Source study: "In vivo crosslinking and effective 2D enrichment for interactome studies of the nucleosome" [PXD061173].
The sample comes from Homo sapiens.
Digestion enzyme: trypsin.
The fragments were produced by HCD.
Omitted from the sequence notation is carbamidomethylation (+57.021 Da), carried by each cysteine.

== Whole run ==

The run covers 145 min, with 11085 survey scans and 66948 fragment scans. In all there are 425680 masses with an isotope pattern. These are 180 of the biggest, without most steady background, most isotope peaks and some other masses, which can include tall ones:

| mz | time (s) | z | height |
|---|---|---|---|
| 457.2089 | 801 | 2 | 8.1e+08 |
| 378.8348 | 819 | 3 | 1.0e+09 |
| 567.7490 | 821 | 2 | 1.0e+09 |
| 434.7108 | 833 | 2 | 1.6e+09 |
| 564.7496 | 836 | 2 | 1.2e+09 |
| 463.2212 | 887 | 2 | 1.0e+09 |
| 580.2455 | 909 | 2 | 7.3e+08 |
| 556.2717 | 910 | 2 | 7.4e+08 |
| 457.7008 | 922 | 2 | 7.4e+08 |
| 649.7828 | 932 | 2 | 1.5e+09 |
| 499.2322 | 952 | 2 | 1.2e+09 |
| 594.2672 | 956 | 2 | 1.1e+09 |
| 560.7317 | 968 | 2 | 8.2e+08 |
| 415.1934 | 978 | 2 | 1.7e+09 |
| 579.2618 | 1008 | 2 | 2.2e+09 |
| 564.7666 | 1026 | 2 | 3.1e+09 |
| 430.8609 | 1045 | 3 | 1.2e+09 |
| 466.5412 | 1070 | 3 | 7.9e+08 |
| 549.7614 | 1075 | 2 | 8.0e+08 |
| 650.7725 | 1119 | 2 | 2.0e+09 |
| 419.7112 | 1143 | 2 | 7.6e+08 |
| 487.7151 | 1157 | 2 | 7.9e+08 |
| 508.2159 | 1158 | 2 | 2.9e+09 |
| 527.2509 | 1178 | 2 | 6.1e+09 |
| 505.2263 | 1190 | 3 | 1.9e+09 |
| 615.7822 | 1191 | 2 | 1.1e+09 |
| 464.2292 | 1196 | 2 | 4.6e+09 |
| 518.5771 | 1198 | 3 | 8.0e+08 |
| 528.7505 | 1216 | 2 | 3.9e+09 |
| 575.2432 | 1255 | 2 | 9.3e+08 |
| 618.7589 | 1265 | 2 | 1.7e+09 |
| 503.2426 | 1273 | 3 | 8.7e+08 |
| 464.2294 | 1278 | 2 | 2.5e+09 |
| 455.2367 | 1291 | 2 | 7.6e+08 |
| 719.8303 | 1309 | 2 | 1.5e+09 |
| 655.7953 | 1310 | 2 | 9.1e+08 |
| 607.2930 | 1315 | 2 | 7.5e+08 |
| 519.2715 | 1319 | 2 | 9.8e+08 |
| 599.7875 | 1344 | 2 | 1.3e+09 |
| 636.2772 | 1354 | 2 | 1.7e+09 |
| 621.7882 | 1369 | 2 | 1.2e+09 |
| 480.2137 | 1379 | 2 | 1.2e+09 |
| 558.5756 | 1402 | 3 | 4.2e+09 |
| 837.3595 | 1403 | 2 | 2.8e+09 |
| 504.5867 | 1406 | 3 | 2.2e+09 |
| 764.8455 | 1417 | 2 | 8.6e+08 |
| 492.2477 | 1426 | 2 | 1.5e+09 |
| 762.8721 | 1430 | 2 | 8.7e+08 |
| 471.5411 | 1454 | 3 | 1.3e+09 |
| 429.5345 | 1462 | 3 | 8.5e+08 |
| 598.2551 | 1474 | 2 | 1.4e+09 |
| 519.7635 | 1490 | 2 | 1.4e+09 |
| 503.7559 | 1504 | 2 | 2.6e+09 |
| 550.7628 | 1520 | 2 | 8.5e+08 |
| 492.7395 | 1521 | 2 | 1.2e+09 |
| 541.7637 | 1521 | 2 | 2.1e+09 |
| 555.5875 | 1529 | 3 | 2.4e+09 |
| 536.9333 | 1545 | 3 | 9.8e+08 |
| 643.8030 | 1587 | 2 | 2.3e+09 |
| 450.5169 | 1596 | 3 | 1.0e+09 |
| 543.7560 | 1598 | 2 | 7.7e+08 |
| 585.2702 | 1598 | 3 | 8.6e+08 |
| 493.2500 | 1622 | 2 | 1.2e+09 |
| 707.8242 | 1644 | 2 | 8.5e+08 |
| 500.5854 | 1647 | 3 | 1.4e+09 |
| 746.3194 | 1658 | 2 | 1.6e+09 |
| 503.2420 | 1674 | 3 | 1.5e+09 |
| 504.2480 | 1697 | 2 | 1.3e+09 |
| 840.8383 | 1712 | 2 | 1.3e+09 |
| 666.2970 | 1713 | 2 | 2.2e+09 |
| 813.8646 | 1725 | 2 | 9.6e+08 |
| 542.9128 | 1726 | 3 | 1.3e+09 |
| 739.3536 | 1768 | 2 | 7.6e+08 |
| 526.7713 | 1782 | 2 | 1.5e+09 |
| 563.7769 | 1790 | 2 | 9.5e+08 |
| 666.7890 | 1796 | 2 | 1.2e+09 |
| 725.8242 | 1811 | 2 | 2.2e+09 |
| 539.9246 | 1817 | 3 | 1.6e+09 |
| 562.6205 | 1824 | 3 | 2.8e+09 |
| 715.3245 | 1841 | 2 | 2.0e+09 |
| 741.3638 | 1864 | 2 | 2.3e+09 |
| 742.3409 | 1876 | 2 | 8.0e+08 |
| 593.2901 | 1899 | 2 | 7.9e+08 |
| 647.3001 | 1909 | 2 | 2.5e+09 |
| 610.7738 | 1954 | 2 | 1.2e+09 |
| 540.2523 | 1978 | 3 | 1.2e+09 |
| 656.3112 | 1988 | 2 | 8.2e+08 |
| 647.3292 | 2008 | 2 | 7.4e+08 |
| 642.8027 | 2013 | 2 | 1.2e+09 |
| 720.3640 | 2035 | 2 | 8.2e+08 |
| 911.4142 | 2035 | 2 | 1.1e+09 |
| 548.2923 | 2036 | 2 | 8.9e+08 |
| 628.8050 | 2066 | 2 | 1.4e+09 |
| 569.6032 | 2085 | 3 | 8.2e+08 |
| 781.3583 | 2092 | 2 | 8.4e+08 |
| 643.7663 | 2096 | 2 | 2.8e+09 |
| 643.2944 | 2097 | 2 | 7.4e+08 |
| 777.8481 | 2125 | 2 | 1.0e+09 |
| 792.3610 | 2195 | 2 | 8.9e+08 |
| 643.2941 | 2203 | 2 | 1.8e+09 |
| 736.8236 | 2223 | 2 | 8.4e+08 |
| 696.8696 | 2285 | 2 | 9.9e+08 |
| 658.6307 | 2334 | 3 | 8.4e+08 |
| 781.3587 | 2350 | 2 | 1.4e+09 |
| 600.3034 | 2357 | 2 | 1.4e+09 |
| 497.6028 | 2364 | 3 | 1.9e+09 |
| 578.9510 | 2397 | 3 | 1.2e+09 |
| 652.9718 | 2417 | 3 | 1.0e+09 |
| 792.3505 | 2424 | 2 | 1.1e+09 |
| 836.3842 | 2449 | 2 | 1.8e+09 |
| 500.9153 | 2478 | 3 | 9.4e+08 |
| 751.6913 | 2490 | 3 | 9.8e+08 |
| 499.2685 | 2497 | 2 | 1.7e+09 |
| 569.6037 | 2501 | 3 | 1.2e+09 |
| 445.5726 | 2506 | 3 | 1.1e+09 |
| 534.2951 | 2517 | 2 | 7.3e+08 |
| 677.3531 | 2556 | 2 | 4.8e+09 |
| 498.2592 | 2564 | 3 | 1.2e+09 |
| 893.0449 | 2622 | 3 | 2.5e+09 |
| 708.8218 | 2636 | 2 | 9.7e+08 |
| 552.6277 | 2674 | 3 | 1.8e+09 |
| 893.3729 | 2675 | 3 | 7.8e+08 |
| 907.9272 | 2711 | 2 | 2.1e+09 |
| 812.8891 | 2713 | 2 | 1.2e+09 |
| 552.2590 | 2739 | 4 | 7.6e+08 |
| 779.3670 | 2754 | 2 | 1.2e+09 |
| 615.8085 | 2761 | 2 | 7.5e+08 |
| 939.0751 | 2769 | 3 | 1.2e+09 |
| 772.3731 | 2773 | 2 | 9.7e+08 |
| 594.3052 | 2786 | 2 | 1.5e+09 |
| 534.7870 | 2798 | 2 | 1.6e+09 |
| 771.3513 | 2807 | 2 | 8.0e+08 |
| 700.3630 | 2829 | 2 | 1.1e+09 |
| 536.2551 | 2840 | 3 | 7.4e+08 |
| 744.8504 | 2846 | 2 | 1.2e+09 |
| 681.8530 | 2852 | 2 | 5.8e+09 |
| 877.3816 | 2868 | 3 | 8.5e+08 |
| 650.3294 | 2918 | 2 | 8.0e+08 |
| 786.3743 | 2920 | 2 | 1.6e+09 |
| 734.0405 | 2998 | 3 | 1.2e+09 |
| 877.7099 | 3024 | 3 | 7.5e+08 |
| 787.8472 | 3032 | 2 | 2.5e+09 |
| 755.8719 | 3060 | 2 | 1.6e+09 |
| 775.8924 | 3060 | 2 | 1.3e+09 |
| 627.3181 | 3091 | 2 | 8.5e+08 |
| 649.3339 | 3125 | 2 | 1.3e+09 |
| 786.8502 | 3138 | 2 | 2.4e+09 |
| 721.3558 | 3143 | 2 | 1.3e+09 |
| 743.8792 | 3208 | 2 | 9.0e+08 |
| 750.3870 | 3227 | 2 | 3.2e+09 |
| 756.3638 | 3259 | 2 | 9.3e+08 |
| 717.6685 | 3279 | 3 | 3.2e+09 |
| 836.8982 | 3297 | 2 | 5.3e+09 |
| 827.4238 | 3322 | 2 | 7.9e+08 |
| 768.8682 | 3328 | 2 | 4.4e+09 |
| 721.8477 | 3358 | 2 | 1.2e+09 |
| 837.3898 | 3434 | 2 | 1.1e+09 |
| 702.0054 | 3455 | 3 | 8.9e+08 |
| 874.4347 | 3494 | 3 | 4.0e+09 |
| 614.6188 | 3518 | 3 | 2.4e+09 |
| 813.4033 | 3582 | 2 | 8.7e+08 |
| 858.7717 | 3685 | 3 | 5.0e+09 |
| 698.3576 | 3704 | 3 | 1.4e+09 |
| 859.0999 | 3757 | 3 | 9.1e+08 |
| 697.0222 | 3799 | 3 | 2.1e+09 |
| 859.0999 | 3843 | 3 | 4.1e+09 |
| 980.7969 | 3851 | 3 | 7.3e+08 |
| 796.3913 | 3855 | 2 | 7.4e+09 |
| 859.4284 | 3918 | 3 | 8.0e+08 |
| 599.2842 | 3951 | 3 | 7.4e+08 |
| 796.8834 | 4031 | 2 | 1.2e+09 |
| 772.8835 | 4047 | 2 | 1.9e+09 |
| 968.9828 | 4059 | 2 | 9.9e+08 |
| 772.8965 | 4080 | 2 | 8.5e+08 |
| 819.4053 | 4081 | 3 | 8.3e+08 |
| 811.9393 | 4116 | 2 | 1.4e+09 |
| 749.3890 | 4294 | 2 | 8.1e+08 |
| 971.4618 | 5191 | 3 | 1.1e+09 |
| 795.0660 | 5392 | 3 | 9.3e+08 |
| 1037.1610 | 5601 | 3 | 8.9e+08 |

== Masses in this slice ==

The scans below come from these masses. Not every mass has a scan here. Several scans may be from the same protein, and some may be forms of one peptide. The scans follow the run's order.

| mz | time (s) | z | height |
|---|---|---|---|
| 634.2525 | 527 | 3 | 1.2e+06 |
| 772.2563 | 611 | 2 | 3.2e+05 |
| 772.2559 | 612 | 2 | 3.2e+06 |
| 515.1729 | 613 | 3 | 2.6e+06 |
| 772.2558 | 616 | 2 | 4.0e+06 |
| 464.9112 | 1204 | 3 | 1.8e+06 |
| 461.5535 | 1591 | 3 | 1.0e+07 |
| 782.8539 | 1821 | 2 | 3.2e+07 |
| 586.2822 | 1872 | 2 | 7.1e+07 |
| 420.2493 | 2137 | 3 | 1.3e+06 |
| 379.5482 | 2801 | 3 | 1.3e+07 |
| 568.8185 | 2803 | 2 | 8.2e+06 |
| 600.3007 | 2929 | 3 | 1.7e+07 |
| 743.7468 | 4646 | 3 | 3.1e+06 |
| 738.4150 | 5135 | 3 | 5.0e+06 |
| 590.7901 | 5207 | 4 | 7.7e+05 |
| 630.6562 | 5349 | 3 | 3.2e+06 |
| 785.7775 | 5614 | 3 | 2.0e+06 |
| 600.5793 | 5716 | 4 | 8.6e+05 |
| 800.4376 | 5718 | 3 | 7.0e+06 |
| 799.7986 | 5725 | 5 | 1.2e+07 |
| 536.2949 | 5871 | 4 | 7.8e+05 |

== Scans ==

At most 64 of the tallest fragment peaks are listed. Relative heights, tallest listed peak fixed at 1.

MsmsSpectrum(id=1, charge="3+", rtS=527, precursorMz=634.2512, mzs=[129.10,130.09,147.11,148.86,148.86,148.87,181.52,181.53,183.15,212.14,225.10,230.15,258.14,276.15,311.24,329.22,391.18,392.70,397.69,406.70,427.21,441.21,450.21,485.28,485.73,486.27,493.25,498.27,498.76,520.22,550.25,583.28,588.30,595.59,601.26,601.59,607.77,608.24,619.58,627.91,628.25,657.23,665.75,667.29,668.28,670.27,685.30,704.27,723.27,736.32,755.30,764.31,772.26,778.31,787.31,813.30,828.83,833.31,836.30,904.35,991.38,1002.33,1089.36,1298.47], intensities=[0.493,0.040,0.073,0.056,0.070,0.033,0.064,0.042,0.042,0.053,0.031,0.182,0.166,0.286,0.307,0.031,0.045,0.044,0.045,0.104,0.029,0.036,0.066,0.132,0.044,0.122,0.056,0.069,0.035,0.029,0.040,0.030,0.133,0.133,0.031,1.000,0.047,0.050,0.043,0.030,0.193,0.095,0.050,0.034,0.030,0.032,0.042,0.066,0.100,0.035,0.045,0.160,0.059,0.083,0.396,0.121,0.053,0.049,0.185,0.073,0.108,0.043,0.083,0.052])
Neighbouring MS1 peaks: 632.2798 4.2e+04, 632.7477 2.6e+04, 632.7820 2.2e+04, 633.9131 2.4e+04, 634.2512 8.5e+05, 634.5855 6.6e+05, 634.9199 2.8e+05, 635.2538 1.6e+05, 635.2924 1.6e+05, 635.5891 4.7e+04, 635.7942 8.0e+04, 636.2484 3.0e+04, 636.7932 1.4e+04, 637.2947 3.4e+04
Possible sequences:
#1 TKKDDSHSAEDS[Phospho]EDEK 98%
Protein: Nuclear ubiquitous casein and cyclin-dependent kinase substrate 1 (NUCKS1, Q9H1E3)
Labelled peaks:
y1	147.11
y2	276.15
y3	391.18
y4	520.22
y8	1002.33
y9	1089.36
y11(2+)	657.23
y13(2+)	772.26
y14(2+)	836.30
b2	230.15
b5	588.30
b7(2+)	406.70
b8(2+)	450.21
b9(2+)	485.73
b10(2+)	550.25
b11(2+)	607.77
b14(2+)	813.30
y1-18	129.10
y1-17	130.09
y2-18	258.14
y6-98	704.27
y7-98	833.31
y8-98	904.35
y9-98	991.38
y11-98(2+)	608.24
y12-98(2+)	665.75
y13-98(2+)	723.27
y14-98(2+)	787.31
b2-18	212.14
b7-18(2+)	397.69
b8-18(2+)	441.21
b14-98(2+)	764.31
b15-98(2+)	828.83
precursor-98(3+)	601.59
precursor-18(3+)	628.25
internal SH	225.10

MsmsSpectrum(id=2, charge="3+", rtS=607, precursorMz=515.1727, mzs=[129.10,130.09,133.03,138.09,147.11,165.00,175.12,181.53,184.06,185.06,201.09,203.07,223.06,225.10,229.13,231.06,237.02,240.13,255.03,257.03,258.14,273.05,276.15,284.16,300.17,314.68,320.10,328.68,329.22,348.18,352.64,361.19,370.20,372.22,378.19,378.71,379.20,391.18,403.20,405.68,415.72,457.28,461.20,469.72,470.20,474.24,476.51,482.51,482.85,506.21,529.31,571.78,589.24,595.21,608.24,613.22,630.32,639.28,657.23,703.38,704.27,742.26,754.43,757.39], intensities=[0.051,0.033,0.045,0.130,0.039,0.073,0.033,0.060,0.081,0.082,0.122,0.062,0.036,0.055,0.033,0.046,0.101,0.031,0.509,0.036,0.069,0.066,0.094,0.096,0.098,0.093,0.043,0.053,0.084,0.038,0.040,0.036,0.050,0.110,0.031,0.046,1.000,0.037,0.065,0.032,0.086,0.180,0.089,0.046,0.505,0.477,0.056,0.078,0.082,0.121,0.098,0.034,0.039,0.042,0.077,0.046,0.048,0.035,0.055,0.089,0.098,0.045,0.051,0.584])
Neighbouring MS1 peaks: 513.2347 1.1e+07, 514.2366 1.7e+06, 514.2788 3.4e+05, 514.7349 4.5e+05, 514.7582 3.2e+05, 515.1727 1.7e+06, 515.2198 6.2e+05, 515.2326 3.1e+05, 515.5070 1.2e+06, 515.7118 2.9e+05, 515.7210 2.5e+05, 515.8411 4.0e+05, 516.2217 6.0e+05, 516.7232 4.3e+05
Compared with scan 1, this peptide measures about 357.24 Da lighter. The peaks in common include that scan's y1, y2, y3 and y11(2+). Shifted by that mass: scan 1's b5 to 231.06 (b2 here).
Possible sequences:
#1 DDSHSAEDS[Phospho]EDEK 90%
Protein: Nuclear ubiquitous casein and cyclin-dependent kinase substrate 1 (NUCKS1, Q9H1E3)
Labelled peaks:
y1	147.11
y2	276.15
y3	391.18
y11(2+)	657.23
b2	231.06
b6	613.22
b7	742.26
y1-18	129.10
y1-17	130.09
y2-18	258.14
y5-98	589.24
y6-98	704.27
y6-98(2+)	352.64
y11-98(2+)	608.24
b6-18	595.21
a2	203.07
precursor-98(3+)	482.51
precursor-98(3+) isotope	482.85

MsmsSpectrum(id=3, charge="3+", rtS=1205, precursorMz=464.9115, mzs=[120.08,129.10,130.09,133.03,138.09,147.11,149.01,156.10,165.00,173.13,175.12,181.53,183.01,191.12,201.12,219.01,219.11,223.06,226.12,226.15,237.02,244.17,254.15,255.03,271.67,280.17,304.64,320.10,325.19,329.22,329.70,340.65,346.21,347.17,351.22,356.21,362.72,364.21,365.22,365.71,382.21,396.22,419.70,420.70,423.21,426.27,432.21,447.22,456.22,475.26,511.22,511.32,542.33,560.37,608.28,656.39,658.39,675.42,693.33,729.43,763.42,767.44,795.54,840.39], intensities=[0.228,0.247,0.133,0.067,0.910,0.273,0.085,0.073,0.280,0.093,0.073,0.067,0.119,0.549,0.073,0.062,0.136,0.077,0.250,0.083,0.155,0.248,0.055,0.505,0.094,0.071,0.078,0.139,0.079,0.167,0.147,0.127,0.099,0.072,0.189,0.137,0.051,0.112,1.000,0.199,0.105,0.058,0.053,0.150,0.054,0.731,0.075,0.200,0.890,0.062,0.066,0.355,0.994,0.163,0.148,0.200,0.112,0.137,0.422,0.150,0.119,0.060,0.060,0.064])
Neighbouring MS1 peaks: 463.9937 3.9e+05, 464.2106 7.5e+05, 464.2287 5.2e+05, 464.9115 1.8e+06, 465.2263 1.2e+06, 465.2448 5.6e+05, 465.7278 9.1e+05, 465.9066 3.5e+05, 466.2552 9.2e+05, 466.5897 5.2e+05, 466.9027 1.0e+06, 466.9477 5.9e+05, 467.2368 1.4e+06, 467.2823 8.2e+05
Possible sequences: unidentified

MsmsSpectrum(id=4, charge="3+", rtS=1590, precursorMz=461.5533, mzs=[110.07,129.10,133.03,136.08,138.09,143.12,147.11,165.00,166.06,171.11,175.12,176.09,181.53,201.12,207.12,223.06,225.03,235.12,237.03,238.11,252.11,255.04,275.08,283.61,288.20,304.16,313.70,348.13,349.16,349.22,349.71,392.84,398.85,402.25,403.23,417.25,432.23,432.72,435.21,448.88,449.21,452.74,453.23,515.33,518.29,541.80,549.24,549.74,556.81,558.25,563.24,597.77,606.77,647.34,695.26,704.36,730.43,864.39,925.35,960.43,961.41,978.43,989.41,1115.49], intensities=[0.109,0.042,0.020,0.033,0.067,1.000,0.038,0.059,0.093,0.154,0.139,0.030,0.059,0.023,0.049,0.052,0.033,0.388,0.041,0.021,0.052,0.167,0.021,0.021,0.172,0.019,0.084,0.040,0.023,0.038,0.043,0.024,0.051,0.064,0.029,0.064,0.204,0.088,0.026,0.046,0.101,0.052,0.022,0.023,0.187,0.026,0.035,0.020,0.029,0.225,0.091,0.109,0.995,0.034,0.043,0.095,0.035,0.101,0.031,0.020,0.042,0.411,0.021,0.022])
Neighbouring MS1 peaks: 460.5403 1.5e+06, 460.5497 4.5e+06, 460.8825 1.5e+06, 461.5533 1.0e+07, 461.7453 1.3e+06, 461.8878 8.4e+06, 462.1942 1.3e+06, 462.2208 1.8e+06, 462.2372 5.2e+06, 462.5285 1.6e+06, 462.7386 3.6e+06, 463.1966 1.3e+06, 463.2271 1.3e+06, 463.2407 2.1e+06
Possible sequences:
#1 GIPHNCGETELR 99%
Protein: DAZ-associated protein 1 (DAZAP1, Q96EP5)
Labelled peaks:
y1	175.12
y2	288.20
y3	417.25
y4	518.29
y5	647.34
y6	704.36
y7	864.39
y8	978.43
y9	1115.49
y9(2+)	558.25
y10(2+)	606.77
b2	171.11
y8-18	960.43
y8-17	961.41
y9-18(2+)	549.24
y9-17(2+)	549.74
y10-18(2+)	597.77
a2	143.12
internal PH-28	207.12
internal PH	235.12
internal HN	252.11
internal NC	275.08
internal PHN	349.16
internal PHNCGE	695.26
immonium H	110.07

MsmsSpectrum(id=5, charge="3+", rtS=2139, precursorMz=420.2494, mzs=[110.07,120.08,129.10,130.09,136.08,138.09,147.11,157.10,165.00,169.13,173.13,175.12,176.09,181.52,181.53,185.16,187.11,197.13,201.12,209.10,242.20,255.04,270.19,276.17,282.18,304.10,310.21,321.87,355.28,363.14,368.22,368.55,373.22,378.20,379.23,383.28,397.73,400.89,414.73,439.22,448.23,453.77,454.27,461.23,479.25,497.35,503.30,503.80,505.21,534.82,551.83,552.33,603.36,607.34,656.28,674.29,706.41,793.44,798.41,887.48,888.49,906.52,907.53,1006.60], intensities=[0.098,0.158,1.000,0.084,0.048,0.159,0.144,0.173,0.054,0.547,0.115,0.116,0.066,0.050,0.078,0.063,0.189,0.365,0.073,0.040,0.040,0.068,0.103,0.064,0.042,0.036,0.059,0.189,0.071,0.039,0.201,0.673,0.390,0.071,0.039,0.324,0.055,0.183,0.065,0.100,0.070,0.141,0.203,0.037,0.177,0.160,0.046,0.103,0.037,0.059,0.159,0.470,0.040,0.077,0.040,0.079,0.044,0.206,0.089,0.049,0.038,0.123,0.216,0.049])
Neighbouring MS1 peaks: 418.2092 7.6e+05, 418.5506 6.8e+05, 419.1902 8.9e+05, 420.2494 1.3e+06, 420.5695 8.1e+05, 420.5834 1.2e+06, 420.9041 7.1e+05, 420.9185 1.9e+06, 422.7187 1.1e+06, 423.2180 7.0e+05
Possible sequences:
#1 GVPVISVKTSGSK 99%
Protein: Scaffold attachment factor B1 (SAFB, Q15424)
Labelled peaks:
y1	147.11
y4	378.20
y5	479.25
y6	607.34
y7	706.41
y8	793.44
y9	906.52
y9(2+)	453.77
y10(2+)	503.30
y11(2+)	551.83
y11(3+)	368.22
b2	157.10
y1-17	130.09
y5-18	461.23
a2	129.10
internal PVI	310.21

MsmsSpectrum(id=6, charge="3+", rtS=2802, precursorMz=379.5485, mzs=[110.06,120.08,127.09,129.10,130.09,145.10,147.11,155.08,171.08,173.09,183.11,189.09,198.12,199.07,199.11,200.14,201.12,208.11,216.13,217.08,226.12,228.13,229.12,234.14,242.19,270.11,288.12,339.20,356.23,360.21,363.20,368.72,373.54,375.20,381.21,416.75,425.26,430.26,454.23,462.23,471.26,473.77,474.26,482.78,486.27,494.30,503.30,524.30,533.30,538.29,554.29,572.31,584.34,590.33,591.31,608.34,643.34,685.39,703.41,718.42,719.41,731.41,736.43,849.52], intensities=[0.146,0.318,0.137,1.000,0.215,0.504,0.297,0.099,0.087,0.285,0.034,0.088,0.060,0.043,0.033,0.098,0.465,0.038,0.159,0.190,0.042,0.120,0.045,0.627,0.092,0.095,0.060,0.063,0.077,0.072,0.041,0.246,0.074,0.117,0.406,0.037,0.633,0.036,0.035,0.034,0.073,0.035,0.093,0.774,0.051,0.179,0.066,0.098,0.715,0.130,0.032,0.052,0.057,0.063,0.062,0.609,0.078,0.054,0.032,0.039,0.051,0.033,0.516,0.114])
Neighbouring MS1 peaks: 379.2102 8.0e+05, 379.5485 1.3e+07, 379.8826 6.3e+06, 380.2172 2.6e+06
Possible sequences:
#1 ATDLKNLFSK 99%
Protein: Scaffold attachment factor B1 (SAFB, Q15424) (or a close relative)
Labelled peaks:
y1	147.11
y2	234.14
y3	381.21
y4	494.30
y5	608.34
y6	736.43
y6(2+)	368.72
y7	849.52
y7(2+)	425.26
y8(2+)	482.78
y9(2+)	533.30
b2	173.09
b3	288.12
b6	643.34
y1-18	129.10
y1-17	130.09
y2-18	216.13
y3-18	363.20
y5-18	590.33
y5-17	591.31
y6-18	718.42
y6-17	719.41
y6-17(2+)	360.21
y7-17(2+)	416.75
y8-18(2+)	473.77
y8-17(2+)	474.26
y9-18(2+)	524.30
b2-18	155.08
b3-18	270.11
a2	145.10
precursor-18(3+)	373.54
internal TD-28	189.09
internal TD-18	199.07
internal NL-28	200.14
internal DL-28	201.12
internal TD	217.08
internal NL	228.13
internal DL	229.12
internal LK	242.19
internal LKN	356.23
internal NLF	375.20
internal NLFS	462.23
internal DLKN	471.26
internal KNLF	503.30
immonium F	120.08

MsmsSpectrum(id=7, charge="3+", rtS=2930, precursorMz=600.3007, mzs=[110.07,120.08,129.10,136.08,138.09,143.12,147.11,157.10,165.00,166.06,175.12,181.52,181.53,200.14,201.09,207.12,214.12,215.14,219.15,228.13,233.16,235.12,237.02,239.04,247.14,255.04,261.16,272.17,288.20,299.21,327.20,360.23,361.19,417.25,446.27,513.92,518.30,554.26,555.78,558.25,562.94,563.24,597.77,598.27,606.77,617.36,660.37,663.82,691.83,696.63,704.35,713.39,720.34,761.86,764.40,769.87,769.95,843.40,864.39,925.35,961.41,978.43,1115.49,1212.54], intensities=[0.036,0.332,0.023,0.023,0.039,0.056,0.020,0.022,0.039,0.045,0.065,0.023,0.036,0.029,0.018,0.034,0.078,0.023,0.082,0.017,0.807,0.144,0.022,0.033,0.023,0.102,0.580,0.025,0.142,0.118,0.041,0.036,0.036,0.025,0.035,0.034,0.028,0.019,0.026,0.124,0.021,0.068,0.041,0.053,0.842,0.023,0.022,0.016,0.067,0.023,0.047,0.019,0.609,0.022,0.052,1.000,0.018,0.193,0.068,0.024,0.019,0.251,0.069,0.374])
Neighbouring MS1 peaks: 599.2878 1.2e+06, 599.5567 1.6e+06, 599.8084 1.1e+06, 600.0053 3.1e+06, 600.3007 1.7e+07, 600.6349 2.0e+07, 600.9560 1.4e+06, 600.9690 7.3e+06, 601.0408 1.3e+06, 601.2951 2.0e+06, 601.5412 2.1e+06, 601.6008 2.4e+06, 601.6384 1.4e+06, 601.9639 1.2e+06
Compared with scan 4, this peptide measures about 416.24 Da heavier. The peaks in common include that scan's y2, y4, y6, y7, y8, y9, y9(2+) and y10(2+).
Possible sequences:
#1 IFVGGIPHNCGETELR 99%
Protein: DAZ-associated protein 1 (DAZAP1, Q96EP5)
Labelled peaks:
y1	175.12
y2	288.20
y4	518.30
y6	704.35
y7	864.39
y8	978.43
y9	1115.49
y9(2+)	558.25
y10	1212.54
y10(2+)	606.77
y13(2+)	720.34
y14(2+)	769.87
y15(2+)	843.40
b2	261.16
b3	360.23
b4	417.25
b13(2+)	691.83
y8-17	961.41
y10-18(2+)	597.77
y10-17(2+)	598.27
a2	233.16
internal VG-28	129.10
internal VG	157.10
internal PH-28	207.12
internal VGG	214.12
internal FV-28	219.15
internal GGI	228.13
internal PH	235.12
internal FV	247.14
internal VGGI	327.20
internal FVGG	361.19
immonium H	110.07
immonium F	120.08

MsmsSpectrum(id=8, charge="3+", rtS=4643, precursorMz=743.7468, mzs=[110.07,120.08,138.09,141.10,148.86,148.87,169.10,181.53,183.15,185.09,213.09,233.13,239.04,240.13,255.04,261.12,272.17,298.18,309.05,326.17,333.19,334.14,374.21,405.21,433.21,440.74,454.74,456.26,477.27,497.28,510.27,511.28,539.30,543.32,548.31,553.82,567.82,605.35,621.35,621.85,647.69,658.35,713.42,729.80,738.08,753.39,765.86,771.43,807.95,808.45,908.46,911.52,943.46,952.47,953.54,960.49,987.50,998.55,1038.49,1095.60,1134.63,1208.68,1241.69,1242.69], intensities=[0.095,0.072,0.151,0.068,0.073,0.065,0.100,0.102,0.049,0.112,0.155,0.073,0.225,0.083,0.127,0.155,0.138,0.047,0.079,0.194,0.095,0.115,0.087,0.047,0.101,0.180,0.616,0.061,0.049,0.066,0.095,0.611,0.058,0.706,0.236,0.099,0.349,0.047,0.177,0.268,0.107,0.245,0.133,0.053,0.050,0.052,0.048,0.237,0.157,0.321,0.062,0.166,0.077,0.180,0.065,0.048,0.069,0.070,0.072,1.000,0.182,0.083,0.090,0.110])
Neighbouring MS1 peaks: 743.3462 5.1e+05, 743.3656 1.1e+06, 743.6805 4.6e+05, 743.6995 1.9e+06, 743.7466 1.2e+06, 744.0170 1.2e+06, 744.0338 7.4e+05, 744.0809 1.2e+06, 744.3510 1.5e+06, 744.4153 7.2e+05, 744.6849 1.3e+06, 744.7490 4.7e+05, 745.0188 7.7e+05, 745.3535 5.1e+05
Possible sequences:
#1 PAALM[Oxidation]ASLHLLPSPTPNLEIK 90%
Protein: Retinal dehydrogenase 2 (ALDH1A2, O94788)
Labelled peaks:
y6	713.42
y8	911.52
y8(2+)	456.26
y9	998.55
y10	1095.60
y10(2+)	548.31
y11	1208.68
b2	169.10
b3	240.13
b9	908.46
b9(2+)	454.74
b10(2+)	511.28
b11	1134.63
b11(2+)	567.82
y10-18(2+)	539.30
b8-18	753.39
a2	141.10
internal PS	185.09
internal LPS	298.18
immonium H	110.07

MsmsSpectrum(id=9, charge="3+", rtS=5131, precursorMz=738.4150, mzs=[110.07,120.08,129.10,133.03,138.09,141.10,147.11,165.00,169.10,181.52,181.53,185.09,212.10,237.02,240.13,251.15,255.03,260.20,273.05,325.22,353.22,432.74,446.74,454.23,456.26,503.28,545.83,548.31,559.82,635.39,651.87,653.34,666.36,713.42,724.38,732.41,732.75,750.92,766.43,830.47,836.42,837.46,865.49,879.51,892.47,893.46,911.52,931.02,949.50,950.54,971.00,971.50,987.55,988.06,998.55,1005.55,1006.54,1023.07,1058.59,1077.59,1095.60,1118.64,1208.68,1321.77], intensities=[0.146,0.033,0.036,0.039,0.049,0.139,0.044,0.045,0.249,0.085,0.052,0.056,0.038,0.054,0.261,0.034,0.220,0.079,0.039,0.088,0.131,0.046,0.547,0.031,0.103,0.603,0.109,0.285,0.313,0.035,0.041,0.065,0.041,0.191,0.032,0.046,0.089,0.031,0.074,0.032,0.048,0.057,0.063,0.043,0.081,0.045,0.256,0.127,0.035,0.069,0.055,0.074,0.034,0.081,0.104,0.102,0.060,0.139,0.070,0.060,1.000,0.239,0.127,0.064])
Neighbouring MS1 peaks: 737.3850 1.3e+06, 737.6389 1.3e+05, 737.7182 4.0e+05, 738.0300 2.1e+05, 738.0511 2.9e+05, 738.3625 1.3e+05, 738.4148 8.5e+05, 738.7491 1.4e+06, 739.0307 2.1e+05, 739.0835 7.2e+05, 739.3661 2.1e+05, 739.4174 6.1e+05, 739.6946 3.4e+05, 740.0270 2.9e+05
Compared with scan 8, this peptide measures about 16.00 Da lighter. Shared peaks include scan 8's b3, y6, y8, y8(2+), y9, y10, y10(2+) and y11. Shifted by that mass, divided by the ion's charge: that scan's b9 to 892.47, b9(2+) to 446.74, b10(2+) to 503.28, b11 to 1118.64, b11(2+) to 559.82.
Possible sequences:
#1 PAALMASLHLLPSPTPNLEIK 99%
Protein: Retinal dehydrogenase 2 (ALDH1A2, O94788)
Labelled peaks:
y1	147.11
y2	260.20
y6	713.42
y8	911.52
y8(2+)	456.26
y9	998.55
y10	1095.60
y10(2+)	548.31
y11	1208.68
y12	1321.77
y16(2+)	865.49
y17(2+)	931.02
y18(2+)	987.55
y19(2+)	1023.07
y20(2+)	1058.59
b2	169.10
b3	240.13
b4	353.22
b9	892.47
b9(2+)	446.74
b10	1005.55
b10(2+)	503.28
b11	1118.64
b11(2+)	559.82
b13(2+)	651.87
b15(2+)	750.92
y1-18	129.10
y10-18	1077.59
a2	141.10
a4	325.22
precursor-18(3+)	732.41
precursor-17(3+)	732.75
internal PS	185.09
internal PN	212.10
internal LH	251.15
internal PNLE	454.23
immonium H	110.07
y18(2+) isotope	988.06

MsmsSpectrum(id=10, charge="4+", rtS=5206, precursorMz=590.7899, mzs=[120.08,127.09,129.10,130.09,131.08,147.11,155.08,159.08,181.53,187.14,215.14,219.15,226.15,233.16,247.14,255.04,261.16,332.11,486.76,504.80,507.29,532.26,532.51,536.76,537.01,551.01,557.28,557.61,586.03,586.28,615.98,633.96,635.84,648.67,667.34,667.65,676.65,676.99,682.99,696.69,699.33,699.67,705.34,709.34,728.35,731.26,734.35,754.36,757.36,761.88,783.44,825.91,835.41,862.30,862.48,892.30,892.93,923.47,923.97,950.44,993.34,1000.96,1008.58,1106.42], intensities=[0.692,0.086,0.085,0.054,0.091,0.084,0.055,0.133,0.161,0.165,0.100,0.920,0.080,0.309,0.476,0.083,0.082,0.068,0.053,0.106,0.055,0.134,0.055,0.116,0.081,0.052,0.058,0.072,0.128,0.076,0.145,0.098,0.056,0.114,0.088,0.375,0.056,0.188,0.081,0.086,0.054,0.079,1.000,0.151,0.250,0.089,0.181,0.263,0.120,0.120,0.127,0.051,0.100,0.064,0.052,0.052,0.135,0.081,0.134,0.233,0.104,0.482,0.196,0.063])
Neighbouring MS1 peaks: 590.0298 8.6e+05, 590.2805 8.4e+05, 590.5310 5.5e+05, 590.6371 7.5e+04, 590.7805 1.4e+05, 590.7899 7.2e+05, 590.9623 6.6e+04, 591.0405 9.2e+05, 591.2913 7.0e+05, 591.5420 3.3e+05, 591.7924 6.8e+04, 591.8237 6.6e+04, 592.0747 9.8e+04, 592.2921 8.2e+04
Possible sequences:
#1 VFITDDFHDMMPKYLNFVK 99%
Protein: Endoplasmin (HSP90B1, P14625)
Labelled peaks:
y1	147.11
y4	507.29
y6	783.44
y8	1008.58
y8(2+)	504.80
y10(2+)	635.84
y12(2+)	761.88
y13(2+)	835.41
y13(3+)	557.28
y14(2+)	892.93
y15(2+)	950.44
y15(3+)	633.96
y16(2+)	1000.96
y16(3+)	667.65
y17(3+)	705.34
y18(3+)	754.36
b2	247.14
y1-18	129.10
y1-17	130.09
a2	219.15
internal IT-28	187.14
internal IT	215.14
internal PK	226.15
internal FI-28	233.16
internal FI	261.16
internal TDD	332.11
immonium F	120.08
y13(3+) isotope	557.61

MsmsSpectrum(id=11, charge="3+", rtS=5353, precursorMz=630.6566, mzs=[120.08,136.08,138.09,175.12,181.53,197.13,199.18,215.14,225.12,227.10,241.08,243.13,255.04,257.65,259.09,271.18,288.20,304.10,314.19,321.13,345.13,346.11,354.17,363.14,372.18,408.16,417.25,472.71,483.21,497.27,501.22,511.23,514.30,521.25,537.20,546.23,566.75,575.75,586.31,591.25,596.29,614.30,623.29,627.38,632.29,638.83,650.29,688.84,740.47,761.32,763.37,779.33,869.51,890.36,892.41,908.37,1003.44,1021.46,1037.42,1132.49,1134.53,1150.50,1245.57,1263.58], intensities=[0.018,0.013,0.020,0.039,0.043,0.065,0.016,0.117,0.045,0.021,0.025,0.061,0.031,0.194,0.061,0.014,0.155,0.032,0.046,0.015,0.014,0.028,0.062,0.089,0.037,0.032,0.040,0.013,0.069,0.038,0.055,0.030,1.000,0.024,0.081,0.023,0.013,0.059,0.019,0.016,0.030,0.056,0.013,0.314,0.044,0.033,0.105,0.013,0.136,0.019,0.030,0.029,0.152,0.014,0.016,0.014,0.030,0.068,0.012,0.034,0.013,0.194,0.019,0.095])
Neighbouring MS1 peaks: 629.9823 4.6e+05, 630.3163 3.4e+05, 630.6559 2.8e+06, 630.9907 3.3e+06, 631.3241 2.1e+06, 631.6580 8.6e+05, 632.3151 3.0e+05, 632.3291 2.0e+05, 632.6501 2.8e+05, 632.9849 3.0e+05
Possible sequences: no reliable match

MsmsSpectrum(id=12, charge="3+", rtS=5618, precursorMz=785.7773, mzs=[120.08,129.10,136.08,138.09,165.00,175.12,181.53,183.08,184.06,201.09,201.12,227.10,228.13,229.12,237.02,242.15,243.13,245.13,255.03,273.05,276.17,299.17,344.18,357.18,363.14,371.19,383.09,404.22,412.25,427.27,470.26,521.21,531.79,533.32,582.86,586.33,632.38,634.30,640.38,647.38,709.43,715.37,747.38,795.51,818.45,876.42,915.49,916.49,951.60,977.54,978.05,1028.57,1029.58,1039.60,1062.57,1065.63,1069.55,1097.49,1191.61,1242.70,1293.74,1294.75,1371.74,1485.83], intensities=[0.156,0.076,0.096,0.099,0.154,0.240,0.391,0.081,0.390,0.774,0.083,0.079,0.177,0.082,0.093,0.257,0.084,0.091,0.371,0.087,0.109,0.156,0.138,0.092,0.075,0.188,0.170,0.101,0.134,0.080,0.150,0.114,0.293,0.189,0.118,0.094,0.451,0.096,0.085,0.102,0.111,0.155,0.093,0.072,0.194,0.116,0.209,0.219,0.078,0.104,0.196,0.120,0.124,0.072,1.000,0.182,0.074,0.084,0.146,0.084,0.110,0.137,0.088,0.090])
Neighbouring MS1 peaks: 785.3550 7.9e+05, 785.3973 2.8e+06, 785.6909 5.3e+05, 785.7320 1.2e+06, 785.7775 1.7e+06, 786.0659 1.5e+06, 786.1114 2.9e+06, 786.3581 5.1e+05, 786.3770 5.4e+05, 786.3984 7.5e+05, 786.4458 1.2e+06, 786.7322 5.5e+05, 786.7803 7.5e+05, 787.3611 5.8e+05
Possible sequences:
#1 INALIKAAGVNVEPFWPGLFAK 90%
Protein: Large ribosomal subunit protein P1 (RPLP1, P05386)
Labelled peaks:
y6	632.38
y7	818.45
y9	1062.57
y9(2+)	531.79
y10	1191.61
b2	228.13
b3	299.17
b4	412.25
b8	795.51
b10	951.60
b11	1065.63
b11(2+)	533.32
b12(2+)	582.86
b13	1293.74
b13(2+)	647.38
y1-18	129.10
y2-17	201.12
immonium F	120.08
b13 isotope	1294.75

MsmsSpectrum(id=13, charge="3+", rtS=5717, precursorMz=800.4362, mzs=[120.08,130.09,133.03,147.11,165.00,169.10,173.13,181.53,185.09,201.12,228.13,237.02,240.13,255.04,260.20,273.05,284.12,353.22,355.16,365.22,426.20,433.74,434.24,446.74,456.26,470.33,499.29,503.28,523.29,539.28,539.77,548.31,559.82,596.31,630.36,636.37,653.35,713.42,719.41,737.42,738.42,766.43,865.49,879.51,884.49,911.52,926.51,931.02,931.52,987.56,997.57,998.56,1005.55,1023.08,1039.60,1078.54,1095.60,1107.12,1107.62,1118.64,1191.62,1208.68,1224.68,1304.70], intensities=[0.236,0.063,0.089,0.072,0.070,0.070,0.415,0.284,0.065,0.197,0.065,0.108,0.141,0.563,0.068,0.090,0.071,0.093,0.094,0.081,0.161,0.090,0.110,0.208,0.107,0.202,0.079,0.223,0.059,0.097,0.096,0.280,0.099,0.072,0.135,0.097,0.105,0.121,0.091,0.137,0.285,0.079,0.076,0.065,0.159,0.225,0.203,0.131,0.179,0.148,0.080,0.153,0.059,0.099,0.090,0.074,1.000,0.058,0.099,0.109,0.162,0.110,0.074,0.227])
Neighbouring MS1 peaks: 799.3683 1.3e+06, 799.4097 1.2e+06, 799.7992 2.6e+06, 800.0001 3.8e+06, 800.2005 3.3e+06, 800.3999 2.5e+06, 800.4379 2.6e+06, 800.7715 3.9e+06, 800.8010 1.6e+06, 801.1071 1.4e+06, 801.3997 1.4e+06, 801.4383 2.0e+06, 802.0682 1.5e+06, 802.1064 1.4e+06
Relative to scan 9, the neutral mass is about 186.06 Da heavier. Recurring here: scan 9's y8(2+), y10, y10(2+), y11, y16(2+), y17(2+), y18(2+) and y19(2+). Shifted by that mass, divided by the ion's charge: that scan's b2 to 355.16 (b4 here), b3 to 426.20 (b5 here), b4 to 539.28 (b6 here), b9 to 1078.54 (b11 here), b9(2+) to 539.77 (b11(2+) here).
Possible sequences:
#1 ADPAALMASLHLLPSPTPNLEIK 98%
Protein: Retinal dehydrogenase 2 (ALDH1A2, O94788)
Labelled peaks:
y1	147.11
y2	260.20
y6	713.42
y8	911.52
y8(2+)	456.26
y10	1095.60
y10(2+)	548.31
y11	1208.68
y16(2+)	865.49
y17(2+)	931.02
y18(2+)	987.56
y19(2+)	1023.08
y21(2+)	1107.12
y21(3+)	738.42
b3	284.12
b4	355.16
b5	426.20
b6	539.28
b11	1078.54
b11(2+)	539.77
b12	1191.62
b12(2+)	596.31
b13	1304.70
y1-17	130.09
internal PAA	240.13
internal PAAL	353.22
internal PTPNL	523.29
y17(2+) isotope	931.52
y21(2+) isotope	1107.62

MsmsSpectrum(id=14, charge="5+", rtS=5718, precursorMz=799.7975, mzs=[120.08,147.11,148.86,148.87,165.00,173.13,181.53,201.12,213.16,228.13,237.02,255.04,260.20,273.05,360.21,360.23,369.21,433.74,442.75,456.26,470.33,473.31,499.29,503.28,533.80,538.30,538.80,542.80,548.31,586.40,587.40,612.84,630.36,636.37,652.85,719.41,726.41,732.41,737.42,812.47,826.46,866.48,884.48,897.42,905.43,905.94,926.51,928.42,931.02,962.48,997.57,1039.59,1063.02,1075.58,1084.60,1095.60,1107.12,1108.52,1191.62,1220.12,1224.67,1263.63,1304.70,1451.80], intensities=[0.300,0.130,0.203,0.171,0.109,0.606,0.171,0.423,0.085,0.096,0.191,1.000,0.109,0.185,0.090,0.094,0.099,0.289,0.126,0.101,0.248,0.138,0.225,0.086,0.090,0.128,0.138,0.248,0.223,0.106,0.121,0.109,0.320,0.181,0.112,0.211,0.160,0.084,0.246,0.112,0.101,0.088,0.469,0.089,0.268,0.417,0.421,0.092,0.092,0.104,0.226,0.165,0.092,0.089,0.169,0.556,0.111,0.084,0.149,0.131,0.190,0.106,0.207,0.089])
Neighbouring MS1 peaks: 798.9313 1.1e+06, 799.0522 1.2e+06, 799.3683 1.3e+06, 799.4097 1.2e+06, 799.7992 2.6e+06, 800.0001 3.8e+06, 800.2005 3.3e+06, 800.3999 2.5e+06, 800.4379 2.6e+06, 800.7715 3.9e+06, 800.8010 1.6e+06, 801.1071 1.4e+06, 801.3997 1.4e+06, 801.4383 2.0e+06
Possible sequences: unassigned

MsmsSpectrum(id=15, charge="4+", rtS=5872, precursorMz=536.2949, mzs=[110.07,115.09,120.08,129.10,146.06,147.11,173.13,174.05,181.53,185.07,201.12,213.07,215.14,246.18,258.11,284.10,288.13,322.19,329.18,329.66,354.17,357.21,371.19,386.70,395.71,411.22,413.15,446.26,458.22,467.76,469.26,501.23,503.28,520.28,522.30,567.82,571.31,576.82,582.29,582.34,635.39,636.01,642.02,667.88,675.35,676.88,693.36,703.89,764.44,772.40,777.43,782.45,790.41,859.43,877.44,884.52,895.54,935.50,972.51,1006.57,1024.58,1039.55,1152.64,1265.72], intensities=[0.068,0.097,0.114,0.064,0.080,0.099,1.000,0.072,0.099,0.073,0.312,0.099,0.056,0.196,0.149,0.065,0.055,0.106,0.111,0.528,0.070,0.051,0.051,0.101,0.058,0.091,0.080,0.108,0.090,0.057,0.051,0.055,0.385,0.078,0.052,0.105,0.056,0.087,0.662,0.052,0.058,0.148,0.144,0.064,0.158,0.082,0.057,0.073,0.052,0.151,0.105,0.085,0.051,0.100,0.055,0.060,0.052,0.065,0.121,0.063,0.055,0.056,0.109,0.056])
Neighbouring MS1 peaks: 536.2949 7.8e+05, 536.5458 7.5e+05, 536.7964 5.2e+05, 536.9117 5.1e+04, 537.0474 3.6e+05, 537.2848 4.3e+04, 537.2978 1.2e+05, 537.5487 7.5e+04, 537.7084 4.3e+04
Possible sequences:
#1 SLQELFLAHILSPW[Trp->Kynurenin]GAEVK 90%
Protein: Poly [ADP-ribose] polymerase 1 (PARP1, P09874)
Labelled peaks:
y1	147.11
y2	246.18
y4	446.26
y5	503.28
y6	693.36
y7	790.41
y7(2+)	395.71
y8	877.44
b2	201.12
b3	329.18
b4	458.22
b5	571.31
b9	1039.55
b9(2+)	520.28
b10	1152.64
b10(2+)	576.82
b11	1265.72
b12(2+)	676.88
y1-18	129.10
y3-18	357.21
y6-18	675.35
y7-18	772.40
y7-18(2+)	386.70
y8-18	859.43
y9-18	972.51
y13-18(2+)	703.89
y14-18(2+)	777.43
b10-18(2+)	567.82
b12-18(2+)	667.88
a2	173.13
internal QE	258.11
internal PW[Trp->Kynurenin]	288.13
internal LAH	322.19
internal LQE	371.19
internal FLAH	469.26
immonium H	110.07
immonium F	120.08

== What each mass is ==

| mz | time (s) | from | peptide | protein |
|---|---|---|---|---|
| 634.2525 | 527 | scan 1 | TKKDDSHSAEDS[Phospho]EDEK | NUCKS1 |
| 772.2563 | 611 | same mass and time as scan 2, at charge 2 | DDSHSAEDS[Phospho]EDEK | NUCKS1 |
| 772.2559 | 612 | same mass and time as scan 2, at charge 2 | DDSHSAEDS[Phospho]EDEK | NUCKS1 |
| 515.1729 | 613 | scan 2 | DDSHSAEDS[Phospho]EDEK | NUCKS1 |
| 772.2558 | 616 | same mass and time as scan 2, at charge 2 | DDSHSAEDS[Phospho]EDEK | NUCKS1 |
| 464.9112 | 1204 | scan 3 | unassigned | - |
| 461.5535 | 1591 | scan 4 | GIPHNCGETELR | DAZAP1 |
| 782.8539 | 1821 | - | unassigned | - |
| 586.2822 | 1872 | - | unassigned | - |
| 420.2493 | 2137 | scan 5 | GVPVISVKTSGSK | SAFB |
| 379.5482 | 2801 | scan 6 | ATDLKNLFSK | SAFB (or a close relative) |
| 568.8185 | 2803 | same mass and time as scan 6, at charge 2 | ATDLKNLFSK | SAFB (or a close relative) |
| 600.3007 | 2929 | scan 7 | IFVGGIPHNCGETELR | DAZAP1 |
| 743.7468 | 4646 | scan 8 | PAALM[Oxidation]ASLHLLPSPTPNLEIK | ALDH1A2 |
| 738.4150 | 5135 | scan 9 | PAALMASLHLLPSPTPNLEIK | ALDH1A2 |
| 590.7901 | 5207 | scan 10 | VFITDDFHDMMPKYLNFVK | HSP90B1 |
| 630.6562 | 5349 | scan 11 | unassigned | - |
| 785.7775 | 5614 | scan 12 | INALIKAAGVNVEPFWPGLFAK | RPLP1 |
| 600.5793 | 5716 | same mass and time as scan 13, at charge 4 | ADPAALMASLHLLPSPTPNLEIK | ALDH1A2 |
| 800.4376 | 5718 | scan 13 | ADPAALMASLHLLPSPTPNLEIK | ALDH1A2 |
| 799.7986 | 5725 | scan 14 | unassigned | - |
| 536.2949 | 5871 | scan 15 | SLQELFLAHILSPW[Trp->Kynurenin]GAEVK | PARP1 |

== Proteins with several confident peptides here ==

- Scans 1 and 2: 2 peptides of Nuclear ubiquitous casein and cyclin-dependent kinase substrate 1 (NUCKS1, Q9H1E3). These scans cover residues 68-83 of its 243 residues.
- Scans 4 and 7: 2 peptides of DAZ-associated protein 1 (DAZAP1, Q96EP5). These scans cover residues 115-130 of its 407 residues.
- Scans 5 and 6: 2 peptides of Scaffold attachment factor B1 (SAFB, Q15424). These scans cover residues 419-428 and 571-583 of its 915 residues. 1 of the peptides could also come from a close relative.
- Scans 8, 9 and 13: 2 peptides of Retinal dehydrogenase 2 (ALDH1A2, O94788). These scans cover residues 14-36 of its 518 residues.